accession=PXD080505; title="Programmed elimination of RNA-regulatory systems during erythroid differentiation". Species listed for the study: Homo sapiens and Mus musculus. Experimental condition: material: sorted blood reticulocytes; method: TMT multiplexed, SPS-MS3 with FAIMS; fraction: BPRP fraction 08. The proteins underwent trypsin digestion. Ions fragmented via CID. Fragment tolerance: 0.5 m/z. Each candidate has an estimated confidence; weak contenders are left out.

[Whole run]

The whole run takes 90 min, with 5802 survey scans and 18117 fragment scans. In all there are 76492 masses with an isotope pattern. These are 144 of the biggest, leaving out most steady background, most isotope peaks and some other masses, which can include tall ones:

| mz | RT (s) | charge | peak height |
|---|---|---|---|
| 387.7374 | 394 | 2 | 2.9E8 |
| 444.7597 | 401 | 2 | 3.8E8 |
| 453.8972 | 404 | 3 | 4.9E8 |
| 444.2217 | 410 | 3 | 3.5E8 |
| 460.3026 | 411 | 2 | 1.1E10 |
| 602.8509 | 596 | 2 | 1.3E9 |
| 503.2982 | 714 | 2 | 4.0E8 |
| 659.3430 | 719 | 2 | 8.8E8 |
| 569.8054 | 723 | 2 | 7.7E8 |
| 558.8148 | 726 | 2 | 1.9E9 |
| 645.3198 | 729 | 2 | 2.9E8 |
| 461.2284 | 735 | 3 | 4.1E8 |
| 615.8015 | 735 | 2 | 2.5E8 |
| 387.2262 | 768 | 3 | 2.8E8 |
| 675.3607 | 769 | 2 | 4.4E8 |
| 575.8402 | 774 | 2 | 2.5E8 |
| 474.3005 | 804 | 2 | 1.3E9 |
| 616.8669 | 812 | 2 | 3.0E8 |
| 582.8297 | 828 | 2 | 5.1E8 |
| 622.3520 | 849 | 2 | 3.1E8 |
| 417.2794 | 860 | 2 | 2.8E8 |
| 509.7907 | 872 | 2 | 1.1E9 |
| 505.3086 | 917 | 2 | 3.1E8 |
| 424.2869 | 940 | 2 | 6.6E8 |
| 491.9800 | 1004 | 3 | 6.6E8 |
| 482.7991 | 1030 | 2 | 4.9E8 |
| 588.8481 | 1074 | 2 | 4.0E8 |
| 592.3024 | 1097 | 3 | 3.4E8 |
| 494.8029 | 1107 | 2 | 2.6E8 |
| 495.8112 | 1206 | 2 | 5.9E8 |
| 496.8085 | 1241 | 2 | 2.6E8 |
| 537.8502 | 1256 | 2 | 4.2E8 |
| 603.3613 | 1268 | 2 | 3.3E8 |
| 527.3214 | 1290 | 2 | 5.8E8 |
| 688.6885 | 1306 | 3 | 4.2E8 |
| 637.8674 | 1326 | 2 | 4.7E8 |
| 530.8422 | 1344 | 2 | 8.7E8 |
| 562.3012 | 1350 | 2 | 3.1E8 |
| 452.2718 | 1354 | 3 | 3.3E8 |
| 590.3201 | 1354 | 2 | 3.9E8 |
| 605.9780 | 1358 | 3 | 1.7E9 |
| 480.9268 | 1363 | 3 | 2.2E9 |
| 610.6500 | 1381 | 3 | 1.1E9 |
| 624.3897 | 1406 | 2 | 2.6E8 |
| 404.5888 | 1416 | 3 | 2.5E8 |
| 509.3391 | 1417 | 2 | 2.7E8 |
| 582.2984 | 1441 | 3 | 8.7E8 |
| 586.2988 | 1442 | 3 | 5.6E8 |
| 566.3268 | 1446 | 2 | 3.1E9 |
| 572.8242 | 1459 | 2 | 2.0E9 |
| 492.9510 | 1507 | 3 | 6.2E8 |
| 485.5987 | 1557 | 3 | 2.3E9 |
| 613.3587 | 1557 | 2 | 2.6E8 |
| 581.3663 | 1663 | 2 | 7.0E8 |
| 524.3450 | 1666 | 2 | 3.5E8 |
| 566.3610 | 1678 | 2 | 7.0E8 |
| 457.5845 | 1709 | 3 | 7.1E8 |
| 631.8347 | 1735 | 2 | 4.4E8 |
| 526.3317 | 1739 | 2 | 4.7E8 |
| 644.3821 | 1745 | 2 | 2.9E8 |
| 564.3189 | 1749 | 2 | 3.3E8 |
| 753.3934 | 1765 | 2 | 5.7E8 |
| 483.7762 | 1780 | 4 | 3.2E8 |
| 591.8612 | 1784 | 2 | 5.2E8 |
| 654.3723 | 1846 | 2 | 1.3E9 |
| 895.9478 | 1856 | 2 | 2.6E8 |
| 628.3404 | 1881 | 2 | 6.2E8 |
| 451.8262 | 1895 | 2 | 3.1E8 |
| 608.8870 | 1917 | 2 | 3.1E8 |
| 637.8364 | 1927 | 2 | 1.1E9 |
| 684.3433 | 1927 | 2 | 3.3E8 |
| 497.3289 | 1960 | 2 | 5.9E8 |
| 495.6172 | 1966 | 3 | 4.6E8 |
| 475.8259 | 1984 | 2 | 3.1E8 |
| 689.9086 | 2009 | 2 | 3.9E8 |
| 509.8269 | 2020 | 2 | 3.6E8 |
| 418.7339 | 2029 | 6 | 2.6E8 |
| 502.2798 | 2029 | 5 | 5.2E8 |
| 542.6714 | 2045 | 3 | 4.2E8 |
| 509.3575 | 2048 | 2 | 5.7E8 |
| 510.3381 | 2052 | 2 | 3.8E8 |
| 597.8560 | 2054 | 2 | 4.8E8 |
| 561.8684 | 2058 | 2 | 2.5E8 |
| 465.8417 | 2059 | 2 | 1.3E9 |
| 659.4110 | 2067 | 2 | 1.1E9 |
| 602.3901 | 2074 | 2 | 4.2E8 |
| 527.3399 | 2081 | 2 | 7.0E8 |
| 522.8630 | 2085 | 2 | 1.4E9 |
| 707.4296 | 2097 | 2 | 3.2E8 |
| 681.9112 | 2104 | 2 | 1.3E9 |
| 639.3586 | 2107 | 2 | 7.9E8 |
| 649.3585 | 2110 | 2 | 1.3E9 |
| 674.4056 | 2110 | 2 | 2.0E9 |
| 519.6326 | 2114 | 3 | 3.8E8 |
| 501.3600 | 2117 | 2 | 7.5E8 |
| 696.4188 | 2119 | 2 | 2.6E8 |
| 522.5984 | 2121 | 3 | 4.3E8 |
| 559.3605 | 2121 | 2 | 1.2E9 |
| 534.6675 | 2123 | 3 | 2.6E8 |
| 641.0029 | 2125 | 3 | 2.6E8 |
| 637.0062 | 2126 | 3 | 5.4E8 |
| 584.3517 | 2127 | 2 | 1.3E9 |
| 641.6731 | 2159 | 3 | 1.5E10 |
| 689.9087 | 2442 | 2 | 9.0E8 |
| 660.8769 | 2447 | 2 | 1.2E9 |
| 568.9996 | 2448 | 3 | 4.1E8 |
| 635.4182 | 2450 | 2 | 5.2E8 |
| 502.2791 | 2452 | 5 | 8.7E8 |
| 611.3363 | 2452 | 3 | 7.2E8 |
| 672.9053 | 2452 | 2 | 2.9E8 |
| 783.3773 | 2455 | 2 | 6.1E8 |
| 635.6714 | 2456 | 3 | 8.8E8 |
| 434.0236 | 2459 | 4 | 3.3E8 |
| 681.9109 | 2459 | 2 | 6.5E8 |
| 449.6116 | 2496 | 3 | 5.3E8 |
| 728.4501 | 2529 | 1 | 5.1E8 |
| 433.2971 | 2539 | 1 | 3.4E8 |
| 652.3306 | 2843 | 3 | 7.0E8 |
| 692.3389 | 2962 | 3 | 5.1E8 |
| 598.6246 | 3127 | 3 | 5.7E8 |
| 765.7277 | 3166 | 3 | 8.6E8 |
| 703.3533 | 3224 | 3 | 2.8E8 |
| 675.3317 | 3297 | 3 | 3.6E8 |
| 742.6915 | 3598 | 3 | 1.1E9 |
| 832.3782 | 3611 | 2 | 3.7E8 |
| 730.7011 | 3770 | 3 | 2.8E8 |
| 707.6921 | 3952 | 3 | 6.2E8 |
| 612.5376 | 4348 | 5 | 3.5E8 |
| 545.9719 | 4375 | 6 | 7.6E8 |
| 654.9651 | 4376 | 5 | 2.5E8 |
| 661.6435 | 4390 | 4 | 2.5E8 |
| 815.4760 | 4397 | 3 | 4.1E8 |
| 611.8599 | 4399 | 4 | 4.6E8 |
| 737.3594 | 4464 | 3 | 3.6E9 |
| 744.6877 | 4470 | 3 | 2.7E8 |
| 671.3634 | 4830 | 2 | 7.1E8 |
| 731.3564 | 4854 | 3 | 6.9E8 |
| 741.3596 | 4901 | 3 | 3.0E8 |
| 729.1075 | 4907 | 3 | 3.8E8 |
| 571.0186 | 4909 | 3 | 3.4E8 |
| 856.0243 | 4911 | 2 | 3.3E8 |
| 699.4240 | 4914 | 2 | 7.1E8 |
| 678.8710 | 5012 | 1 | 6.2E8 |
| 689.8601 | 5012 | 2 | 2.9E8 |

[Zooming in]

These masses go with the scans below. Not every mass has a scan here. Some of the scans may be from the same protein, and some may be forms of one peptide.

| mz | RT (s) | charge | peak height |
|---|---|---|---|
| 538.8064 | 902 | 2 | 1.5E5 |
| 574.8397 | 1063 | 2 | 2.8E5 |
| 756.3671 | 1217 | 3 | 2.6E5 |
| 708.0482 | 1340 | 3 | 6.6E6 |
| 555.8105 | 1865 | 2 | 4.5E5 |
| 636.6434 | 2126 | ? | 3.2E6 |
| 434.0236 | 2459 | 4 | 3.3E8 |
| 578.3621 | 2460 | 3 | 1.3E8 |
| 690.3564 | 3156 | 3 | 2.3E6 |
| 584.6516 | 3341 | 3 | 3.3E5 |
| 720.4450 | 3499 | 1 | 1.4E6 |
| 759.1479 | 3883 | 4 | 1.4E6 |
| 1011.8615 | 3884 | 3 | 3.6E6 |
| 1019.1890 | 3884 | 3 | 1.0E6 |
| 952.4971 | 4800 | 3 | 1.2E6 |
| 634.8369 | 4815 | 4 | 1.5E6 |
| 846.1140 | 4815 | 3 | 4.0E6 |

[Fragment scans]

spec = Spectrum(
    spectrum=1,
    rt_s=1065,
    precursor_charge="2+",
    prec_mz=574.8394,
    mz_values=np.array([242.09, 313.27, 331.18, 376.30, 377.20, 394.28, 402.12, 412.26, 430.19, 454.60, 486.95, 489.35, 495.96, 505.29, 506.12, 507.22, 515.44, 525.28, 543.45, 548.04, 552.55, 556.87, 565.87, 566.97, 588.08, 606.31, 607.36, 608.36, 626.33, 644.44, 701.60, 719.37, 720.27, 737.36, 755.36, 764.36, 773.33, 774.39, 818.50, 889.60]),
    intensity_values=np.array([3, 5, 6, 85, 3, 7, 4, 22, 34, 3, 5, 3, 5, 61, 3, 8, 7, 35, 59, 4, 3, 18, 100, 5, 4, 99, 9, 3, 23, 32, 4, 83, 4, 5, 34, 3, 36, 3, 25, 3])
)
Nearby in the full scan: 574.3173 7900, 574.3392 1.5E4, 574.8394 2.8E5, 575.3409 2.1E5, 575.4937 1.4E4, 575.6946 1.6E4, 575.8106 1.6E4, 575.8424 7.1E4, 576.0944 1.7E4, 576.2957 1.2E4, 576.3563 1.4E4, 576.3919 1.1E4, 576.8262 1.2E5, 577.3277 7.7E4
Proposed peptide: GTTAVLTEK[+229.1629] (99%)
Labelled peaks: 565.87 precursor-H2O++; 606.31 y3; 376.30 y1; 719.37 y4; 505.29 y2; 773.33 b8; 525.28 b6-H2O; 430.19 b5; 755.36 b8-H2O; 644.44 b7; 818.50 y5; 626.33 b7-H2O; 412.26 b5-H2O; 607.36 y3 isotope; 331.18 b4; 495.96 y7++; 313.27 b4-H2O; 720.27 y4 isotope; 377.20 y1 isotope; 774.39 b8 isotope; 889.60 y6; 506.12 y2 isotope; 242.09 b3-H2O

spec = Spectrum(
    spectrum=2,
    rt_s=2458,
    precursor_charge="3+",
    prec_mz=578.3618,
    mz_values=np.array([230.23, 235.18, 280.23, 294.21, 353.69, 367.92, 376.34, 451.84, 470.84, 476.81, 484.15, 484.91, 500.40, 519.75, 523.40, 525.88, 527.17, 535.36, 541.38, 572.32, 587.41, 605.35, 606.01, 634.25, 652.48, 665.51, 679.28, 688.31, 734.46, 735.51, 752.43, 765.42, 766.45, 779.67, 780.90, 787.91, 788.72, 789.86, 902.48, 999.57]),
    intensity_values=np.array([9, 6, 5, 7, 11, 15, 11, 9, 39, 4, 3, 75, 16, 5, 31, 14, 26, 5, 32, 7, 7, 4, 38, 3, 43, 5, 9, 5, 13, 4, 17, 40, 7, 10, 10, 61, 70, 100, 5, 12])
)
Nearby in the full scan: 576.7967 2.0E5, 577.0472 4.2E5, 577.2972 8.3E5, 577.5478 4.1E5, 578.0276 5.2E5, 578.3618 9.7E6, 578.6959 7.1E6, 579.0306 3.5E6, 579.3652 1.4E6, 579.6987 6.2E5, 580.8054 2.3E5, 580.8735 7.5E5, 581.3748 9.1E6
Proposed peptide: [+229.1629]-K[+229.1629]FPHLEFK[+229.1629] (99%)
Labelled peaks: 484.91 b4++; 652.48 y3; 765.42 y4; 606.01 b6++; 541.38 b5++; 523.40 y2; 500.40 y6++; 367.92 b2++; 734.46 b2; 999.57 y6; 376.34 y1; 679.28 b7++; 451.84 y5++; 294.21 b1++; 766.45 y4 isotope; 587.41 b1; 902.48 y5; 735.51 b2 isotope

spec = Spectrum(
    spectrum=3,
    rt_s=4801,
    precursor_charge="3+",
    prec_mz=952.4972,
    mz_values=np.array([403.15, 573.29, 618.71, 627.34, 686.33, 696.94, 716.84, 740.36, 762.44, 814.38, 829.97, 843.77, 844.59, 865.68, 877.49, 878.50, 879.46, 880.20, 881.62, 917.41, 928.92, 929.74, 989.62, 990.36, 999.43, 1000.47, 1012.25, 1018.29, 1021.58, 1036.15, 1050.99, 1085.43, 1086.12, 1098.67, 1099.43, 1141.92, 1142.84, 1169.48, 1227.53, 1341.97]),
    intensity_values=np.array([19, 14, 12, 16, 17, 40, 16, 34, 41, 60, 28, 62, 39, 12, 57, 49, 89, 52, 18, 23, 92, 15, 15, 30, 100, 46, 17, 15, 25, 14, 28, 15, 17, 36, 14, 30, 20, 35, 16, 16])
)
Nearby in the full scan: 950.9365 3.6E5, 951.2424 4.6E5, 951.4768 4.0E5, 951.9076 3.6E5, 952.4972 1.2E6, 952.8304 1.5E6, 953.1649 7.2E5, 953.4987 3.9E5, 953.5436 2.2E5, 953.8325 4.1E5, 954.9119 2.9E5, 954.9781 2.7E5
Proposed peptide: [+229.1629]-VGQILHPEEC[+57.0215]MYAVGQGALAVEVR (99%)
Labelled peaks: 999.43 y10; 928.92 b14++; 879.46 b13++; 843.77 b12++; 814.38 y8; 877.49 b6; 1000.47 y10 isotope; 762.44 b11++; 696.94 b10++; 1098.67 y11; 1169.48 y12; 740.36 b5; 990.36 y18++; 1141.92 b19++; 1021.58 b16++; 403.15 y3; 686.33 y6; 627.34 b4; 1227.53 b21++; 1085.43 b18++; 573.29 y5

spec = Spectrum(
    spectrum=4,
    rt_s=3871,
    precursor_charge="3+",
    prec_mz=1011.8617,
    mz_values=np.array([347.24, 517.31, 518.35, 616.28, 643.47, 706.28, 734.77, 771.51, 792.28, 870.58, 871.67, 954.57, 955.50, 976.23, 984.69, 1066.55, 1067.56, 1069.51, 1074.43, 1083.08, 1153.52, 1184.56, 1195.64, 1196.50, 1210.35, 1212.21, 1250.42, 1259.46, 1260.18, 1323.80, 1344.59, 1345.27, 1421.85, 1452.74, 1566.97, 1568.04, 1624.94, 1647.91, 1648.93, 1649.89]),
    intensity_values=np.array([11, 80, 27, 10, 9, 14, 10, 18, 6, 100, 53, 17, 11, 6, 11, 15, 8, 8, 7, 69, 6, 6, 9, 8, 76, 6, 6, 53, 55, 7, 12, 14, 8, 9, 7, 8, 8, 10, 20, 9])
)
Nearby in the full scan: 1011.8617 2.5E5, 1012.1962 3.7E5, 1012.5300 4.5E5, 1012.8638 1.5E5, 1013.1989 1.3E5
Proposed peptide: [+229.1629]-QATIQVPVQQEDGPEDDPQLVGITAR (99%)
Labelled peaks: 870.58 b6; 517.31 y5; 871.67 b6 isotope; 1259.46 b21++; 518.35 y5 isotope; 771.51 b5; 954.57 y9; 1066.55 b8; 706.28 y13++; 1344.59 b23++; 955.50 y9 isotope; 347.24 y3; 984.69 y18++; 734.77 y14++; 616.28 y6; 643.47 b4; 1568.04 b12 isotope; 1067.56 b8 isotope; 1069.51 y10; 1566.97 b12; 792.28 y15++; 1184.56 y11; 1153.52 b19++; 1250.42 b21-H2O++

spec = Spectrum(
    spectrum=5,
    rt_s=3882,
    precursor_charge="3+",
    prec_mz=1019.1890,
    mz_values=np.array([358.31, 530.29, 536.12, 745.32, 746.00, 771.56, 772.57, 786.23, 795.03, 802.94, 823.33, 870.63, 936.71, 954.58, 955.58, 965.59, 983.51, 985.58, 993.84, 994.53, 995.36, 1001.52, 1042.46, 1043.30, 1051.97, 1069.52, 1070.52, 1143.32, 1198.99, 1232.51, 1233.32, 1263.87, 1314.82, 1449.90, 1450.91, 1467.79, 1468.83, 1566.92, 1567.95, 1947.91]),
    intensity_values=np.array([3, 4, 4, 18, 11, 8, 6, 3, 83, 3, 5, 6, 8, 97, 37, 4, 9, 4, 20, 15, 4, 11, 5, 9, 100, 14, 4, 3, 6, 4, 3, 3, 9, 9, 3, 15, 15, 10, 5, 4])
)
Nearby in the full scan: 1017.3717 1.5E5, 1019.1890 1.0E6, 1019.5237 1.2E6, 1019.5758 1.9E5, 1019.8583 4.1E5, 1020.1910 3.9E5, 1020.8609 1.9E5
Proposed peptide: [+229.1629]-QATIQVPVQQEDGPEDDPQLVGITAR, carrying a sodium ion in place of a proton (+21.982 Da) at an undetermined site (40%)
Labelled peaks: 1051.97 b17++; 954.58 y9; 795.03 b12++; 955.58 y9 isotope; 993.84 b16++; 1467.79 y14; 1468.83 y14 isotope; 1069.52 y10; 1449.90 y14-H2O; 936.71 b15++; 771.56 b5; 870.63 b6; 823.33 b13++; 1042.46 b17-H2O++; 530.29 b3; 1070.52 y10 isotope; 1143.32 y21++; 358.31 b1; 802.94 y15++; 1263.87 y23++; 1450.91 y14-H2O isotope

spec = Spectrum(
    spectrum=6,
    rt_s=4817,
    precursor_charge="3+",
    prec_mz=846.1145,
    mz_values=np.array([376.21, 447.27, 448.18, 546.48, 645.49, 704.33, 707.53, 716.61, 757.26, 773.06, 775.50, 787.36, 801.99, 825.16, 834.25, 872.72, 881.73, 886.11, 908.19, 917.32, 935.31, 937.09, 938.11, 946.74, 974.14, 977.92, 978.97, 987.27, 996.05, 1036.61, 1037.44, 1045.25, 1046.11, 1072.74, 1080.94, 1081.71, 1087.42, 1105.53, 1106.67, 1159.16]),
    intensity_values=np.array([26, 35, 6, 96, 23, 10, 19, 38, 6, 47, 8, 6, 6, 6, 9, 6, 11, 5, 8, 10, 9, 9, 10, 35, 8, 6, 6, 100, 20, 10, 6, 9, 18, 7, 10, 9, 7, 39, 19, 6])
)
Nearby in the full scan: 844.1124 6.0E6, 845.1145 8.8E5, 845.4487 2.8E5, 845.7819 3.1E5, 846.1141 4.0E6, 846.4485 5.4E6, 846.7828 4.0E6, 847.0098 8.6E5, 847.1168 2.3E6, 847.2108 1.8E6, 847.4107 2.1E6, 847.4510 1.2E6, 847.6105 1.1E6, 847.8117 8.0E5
Proposed peptide: TTPYQIAC[+57.0215]GISQGLADNTVVAK[+229.1629] (99%)
Labelled peaks: 987.27 b19-H2O++; 546.48 y3; 773.06 y13++; 1105.53 b10; 716.61 y12++; 447.27 y2; 946.74 b18++; 376.21 y1; 645.49 y4; 996.05 b19++; 1106.67 b10 isotope; 707.53 y12-H2O++; 881.73 y15++; 1080.94 b21++; 917.32 b8-H2O or y16++; 1036.61 b20-H2O++; 704.33 b6; 935.31 b8; 908.19 y16-H2O++; 775.50 b7; 1087.42 b10-H2O; 757.26 b7-H2O; 448.18 y2 isotope

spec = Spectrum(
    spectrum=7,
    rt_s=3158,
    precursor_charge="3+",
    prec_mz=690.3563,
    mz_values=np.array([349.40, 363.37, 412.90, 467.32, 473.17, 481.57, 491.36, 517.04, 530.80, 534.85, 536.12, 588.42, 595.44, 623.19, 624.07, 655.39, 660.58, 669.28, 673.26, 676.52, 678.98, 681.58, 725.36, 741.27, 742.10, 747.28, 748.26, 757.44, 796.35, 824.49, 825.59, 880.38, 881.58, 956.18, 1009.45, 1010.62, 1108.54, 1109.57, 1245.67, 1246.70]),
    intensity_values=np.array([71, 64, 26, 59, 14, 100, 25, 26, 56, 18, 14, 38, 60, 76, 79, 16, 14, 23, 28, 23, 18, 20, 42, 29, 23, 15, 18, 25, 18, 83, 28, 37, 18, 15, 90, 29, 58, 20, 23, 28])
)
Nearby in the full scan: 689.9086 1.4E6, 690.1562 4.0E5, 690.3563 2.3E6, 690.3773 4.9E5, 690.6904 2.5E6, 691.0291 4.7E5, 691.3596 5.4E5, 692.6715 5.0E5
Proposed peptide: [+229.1629]-FNPHVHVEYEWNLR (99%)
Labelled peaks: 481.57 b6++; 1009.45 y7; 824.49 b5; 623.19 y9++; 349.40 a1; 363.37 b4++; 595.44 b8++; 1108.54 y8; 530.80 b7++; 725.36 b4; 588.42 y4 or b3; 880.38 y6; 1010.62 y7 isotope; 741.27 y11++ or b10++; 673.26 y10++; 825.59 b5 isotope; 412.90 b5++; 491.36 b2; 1245.67 y9; 1109.57 y8 isotope; 881.58 y6 isotope; 473.17 b2-H2O

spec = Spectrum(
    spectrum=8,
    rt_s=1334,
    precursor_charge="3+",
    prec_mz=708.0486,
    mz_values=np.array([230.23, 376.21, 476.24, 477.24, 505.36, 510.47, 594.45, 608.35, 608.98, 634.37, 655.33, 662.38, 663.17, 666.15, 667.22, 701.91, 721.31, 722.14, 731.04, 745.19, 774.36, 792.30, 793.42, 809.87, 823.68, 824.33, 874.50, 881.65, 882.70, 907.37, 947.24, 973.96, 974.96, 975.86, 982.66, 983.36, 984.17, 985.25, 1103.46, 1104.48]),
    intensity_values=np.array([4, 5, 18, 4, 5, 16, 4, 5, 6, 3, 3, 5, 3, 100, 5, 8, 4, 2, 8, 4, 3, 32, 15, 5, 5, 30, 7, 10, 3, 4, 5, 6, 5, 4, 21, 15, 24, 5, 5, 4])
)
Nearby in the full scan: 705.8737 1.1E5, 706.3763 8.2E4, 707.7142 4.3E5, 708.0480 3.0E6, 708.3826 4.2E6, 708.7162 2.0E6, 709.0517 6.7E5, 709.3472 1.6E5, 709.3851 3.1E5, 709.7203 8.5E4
Proposed peptide: [+229.1629]-MDGEK[+229.1629]PVDASEEK[+229.1629] (99%)
Labelled peaks: 666.15 b8++; 792.30 y5; 824.33 y11++; 476.24 b2; 510.47 b5++; 793.42 y5 isotope; 881.65 y12++; 731.04 y9++; 376.21 y1; 1103.46 y8; 662.38 b4; 608.35 b7++; 745.19 b10++; 477.24 b2 isotope; 721.31 y4; 907.37 y6; 1104.48 y8 isotope; 774.36 y5-H2O; 634.37 y3

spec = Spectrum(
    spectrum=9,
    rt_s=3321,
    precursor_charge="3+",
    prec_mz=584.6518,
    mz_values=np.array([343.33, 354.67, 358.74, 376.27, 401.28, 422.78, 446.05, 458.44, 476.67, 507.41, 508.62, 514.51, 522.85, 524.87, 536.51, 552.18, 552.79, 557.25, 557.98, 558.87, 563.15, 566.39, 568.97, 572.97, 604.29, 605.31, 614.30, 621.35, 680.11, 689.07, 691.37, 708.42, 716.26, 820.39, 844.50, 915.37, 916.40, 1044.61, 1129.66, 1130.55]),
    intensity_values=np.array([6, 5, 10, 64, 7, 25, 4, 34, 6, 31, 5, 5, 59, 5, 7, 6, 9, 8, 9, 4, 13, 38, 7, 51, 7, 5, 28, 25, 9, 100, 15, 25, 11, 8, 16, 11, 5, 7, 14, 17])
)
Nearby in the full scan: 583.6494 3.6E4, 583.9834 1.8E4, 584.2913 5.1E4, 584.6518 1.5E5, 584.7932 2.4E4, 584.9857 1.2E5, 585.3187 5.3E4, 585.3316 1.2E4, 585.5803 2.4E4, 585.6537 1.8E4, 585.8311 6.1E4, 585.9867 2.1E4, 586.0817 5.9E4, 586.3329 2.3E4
Proposed peptide: [+229.1629]-LPFEQAESNMK[+229.1629] (99%)
Labelled peaks: 689.07 b10++; 376.27 y1; 522.85 b7++; 566.39 b8++; 458.44 b6++; 507.41 y2; 614.30 b9-H2O++; 621.35 y3; 708.42 y4; 422.78 b5++; 844.50 b5; 691.37 y4-NH3; 915.37 b6; 358.74 b4++; 680.11 b10-H2O++; 820.39 y5-NH3; 557.25 b8-H2O++; 1044.61 b7; 604.29 y3-NH3; 343.33 b1; 916.40 b6 isotope; 354.67 y4++

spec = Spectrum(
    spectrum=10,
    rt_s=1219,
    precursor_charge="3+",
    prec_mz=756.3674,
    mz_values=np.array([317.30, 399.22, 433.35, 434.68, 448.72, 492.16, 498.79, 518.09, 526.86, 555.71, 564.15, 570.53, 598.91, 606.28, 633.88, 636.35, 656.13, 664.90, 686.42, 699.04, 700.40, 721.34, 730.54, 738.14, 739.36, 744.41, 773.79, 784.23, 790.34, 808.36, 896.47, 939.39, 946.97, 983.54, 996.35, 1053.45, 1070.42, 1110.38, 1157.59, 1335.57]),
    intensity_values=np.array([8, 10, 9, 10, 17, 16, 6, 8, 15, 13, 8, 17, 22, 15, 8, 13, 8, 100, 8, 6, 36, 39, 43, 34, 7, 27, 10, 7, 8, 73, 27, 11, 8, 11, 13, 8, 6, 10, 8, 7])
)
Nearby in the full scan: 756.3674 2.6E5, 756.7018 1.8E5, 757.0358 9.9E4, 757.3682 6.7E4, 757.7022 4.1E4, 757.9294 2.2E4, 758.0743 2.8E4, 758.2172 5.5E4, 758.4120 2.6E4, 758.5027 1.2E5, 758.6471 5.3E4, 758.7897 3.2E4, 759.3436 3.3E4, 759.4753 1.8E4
Proposed peptide: [+229.1629]-SPATNPVSSSGGGMSDDDK[+229.1629] (99%)
Labelled peaks: 664.90 b13++; 808.36 y5; 730.54 b14++; 721.34 y4; 700.40 b5; 896.47 b7; 598.91 b11-H2O++; 448.72 b7++; 570.53 b10-H2O++; 526.86 b9-H2O++; 606.28 y3; 636.35 b12++; 996.35 y7; 555.71 y9++; 983.54 b8; 939.39 y6; 773.79 b15++; 399.22 b6++; 1110.38 y9; 633.88 y11-H2O++; 686.42 y12++; 317.30 b1; 1053.45 y8; 1157.59 b10; 790.34 y5-H2O; 784.23 y14++; 498.79 y7++; 1070.42 b9

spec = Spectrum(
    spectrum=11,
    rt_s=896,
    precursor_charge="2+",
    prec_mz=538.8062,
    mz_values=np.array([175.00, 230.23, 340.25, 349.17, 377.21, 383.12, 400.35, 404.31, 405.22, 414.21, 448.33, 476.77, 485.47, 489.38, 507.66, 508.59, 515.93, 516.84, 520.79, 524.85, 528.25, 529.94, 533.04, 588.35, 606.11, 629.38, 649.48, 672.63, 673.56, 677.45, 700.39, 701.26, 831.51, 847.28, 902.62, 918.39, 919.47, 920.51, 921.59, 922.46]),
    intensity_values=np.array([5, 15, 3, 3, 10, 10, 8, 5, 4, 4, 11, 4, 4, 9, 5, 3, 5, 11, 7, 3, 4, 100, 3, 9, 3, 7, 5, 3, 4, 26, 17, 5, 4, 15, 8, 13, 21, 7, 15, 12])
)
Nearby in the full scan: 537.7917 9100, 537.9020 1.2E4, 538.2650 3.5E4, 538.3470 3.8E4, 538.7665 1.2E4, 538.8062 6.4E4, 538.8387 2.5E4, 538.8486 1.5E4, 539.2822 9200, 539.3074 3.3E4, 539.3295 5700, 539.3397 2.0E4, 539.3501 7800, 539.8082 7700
Proposed peptide: [+229.1629]-FATGAPGAR (99%)
Labelled peaks: 529.94 precursor-H2O++; 677.45 b5; 700.39 y8; 448.33 b2; 377.21 b1; 588.35 b4-H2O; 902.62 b8; 400.35 y4; 629.38 y7; 701.26 y8 isotope; 649.48 a5; 528.25 y6; 831.51 b7

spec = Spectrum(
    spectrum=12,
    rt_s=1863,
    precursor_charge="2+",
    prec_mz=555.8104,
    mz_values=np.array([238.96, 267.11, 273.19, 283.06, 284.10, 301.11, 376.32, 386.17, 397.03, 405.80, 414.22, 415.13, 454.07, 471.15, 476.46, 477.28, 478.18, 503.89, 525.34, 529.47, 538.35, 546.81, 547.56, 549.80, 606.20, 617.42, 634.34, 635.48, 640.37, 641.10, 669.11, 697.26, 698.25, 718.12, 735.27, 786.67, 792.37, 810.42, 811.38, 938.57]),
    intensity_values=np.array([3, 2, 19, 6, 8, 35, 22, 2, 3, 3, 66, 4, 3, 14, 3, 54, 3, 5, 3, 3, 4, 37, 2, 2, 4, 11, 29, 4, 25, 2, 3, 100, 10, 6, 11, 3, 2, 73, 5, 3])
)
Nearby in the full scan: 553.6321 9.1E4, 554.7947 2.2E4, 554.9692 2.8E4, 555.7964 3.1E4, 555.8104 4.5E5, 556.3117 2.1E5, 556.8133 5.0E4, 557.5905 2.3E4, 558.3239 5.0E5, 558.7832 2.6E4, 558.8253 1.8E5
Proposed peptide: NWLGYTK[+229.1629] (99%)
Labelled peaks: 697.26 y4; 810.42 y5; 414.22 b3; 477.28 y2; 546.81 precursor-H2O++; 301.11 b2; 634.34 b5; 640.37 y3; 376.32 y1; 273.19 a2; 471.15 b4; 735.27 b6; 698.25 y4 isotope; 284.10 b2-NH3; 283.06 b2-H2O; 811.38 y5 isotope; 635.48 b5 isotope; 415.13 b3 isotope; 405.80 y5++; 478.18 y2 isotope; 792.37 y5-H2O; 386.17 a3

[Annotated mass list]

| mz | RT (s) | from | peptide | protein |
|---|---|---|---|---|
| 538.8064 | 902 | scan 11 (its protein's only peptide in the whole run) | [+229.1629]-FATGAPGAR | Tmem129 (rests on one peptide) |
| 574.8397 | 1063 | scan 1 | GTTAVLTEK[+229.1629] | Psmb7 |
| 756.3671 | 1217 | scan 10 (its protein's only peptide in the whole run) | [+229.1629]-SPATNPVSSSGGGMSDDDK[+229.1629] | Cog2 (rests on one peptide) |
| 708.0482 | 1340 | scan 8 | [+229.1629]-MDGEK[+229.1629]PVDASEEK[+229.1629] | Tars1 |
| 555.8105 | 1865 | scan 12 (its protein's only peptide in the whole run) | NWLGYTK[+229.1629] | Vipas39 (rests on one peptide) |
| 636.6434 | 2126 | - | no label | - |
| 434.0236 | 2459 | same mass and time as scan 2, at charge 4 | [+229.1629]-K[+229.1629]FPHLEFK[+229.1629] | Hmbs |
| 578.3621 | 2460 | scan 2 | [+229.1629]-K[+229.1629]FPHLEFK[+229.1629] | Hmbs |
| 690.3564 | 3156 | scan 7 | [+229.1629]-FNPHVHVEYEWNLR | Asap1 |
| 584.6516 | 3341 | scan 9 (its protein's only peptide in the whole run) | [+229.1629]-LPFEQAESNMK[+229.1629] | Vps11 (rests on one peptide) |
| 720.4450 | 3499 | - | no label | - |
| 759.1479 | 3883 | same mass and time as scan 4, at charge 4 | [+229.1629]-QATIQVPVQQEDGPEDDPQLVGITAR | Hmbs |
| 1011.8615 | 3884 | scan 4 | [+229.1629]-QATIQVPVQQEDGPEDDPQLVGITAR | Hmbs |
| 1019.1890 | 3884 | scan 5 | [+229.1629]-QATIQVPVQQEDGPEDDPQLVGITAR with a sodium ion in place of a proton (+21.982 Da) (unlocalised) (only a guess) | Hmbs, if the peptide is right |
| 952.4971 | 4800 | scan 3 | [+229.1629]-VGQILHPEEC[+57.0215]MYAVGQGALAVEVR | Hmbs |
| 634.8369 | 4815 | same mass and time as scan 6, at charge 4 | TTPYQIAC[+57.0215]GISQGLADNTVVAK[+229.1629] | Tars1 |
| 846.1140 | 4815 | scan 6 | TTPYQIAC[+57.0215]GISQGLADNTVVAK[+229.1629] | Tars1 |

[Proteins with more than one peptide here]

- Scans 2, 3 and 4: 3 peptides of Porphobilinogen deaminase (Hmbs, P22907). These scans cover residues 157-164, 202-225 and 296-321 of its 361 residues. Scan 5 may belong here too.
- Scans 6 and 8: 2 peptides of Threonine--tRNA ligase 1, cytoplasmic (Tars1, Q9D0R2). These scans cover residues 13-25 and 99-120 of its 722 residues.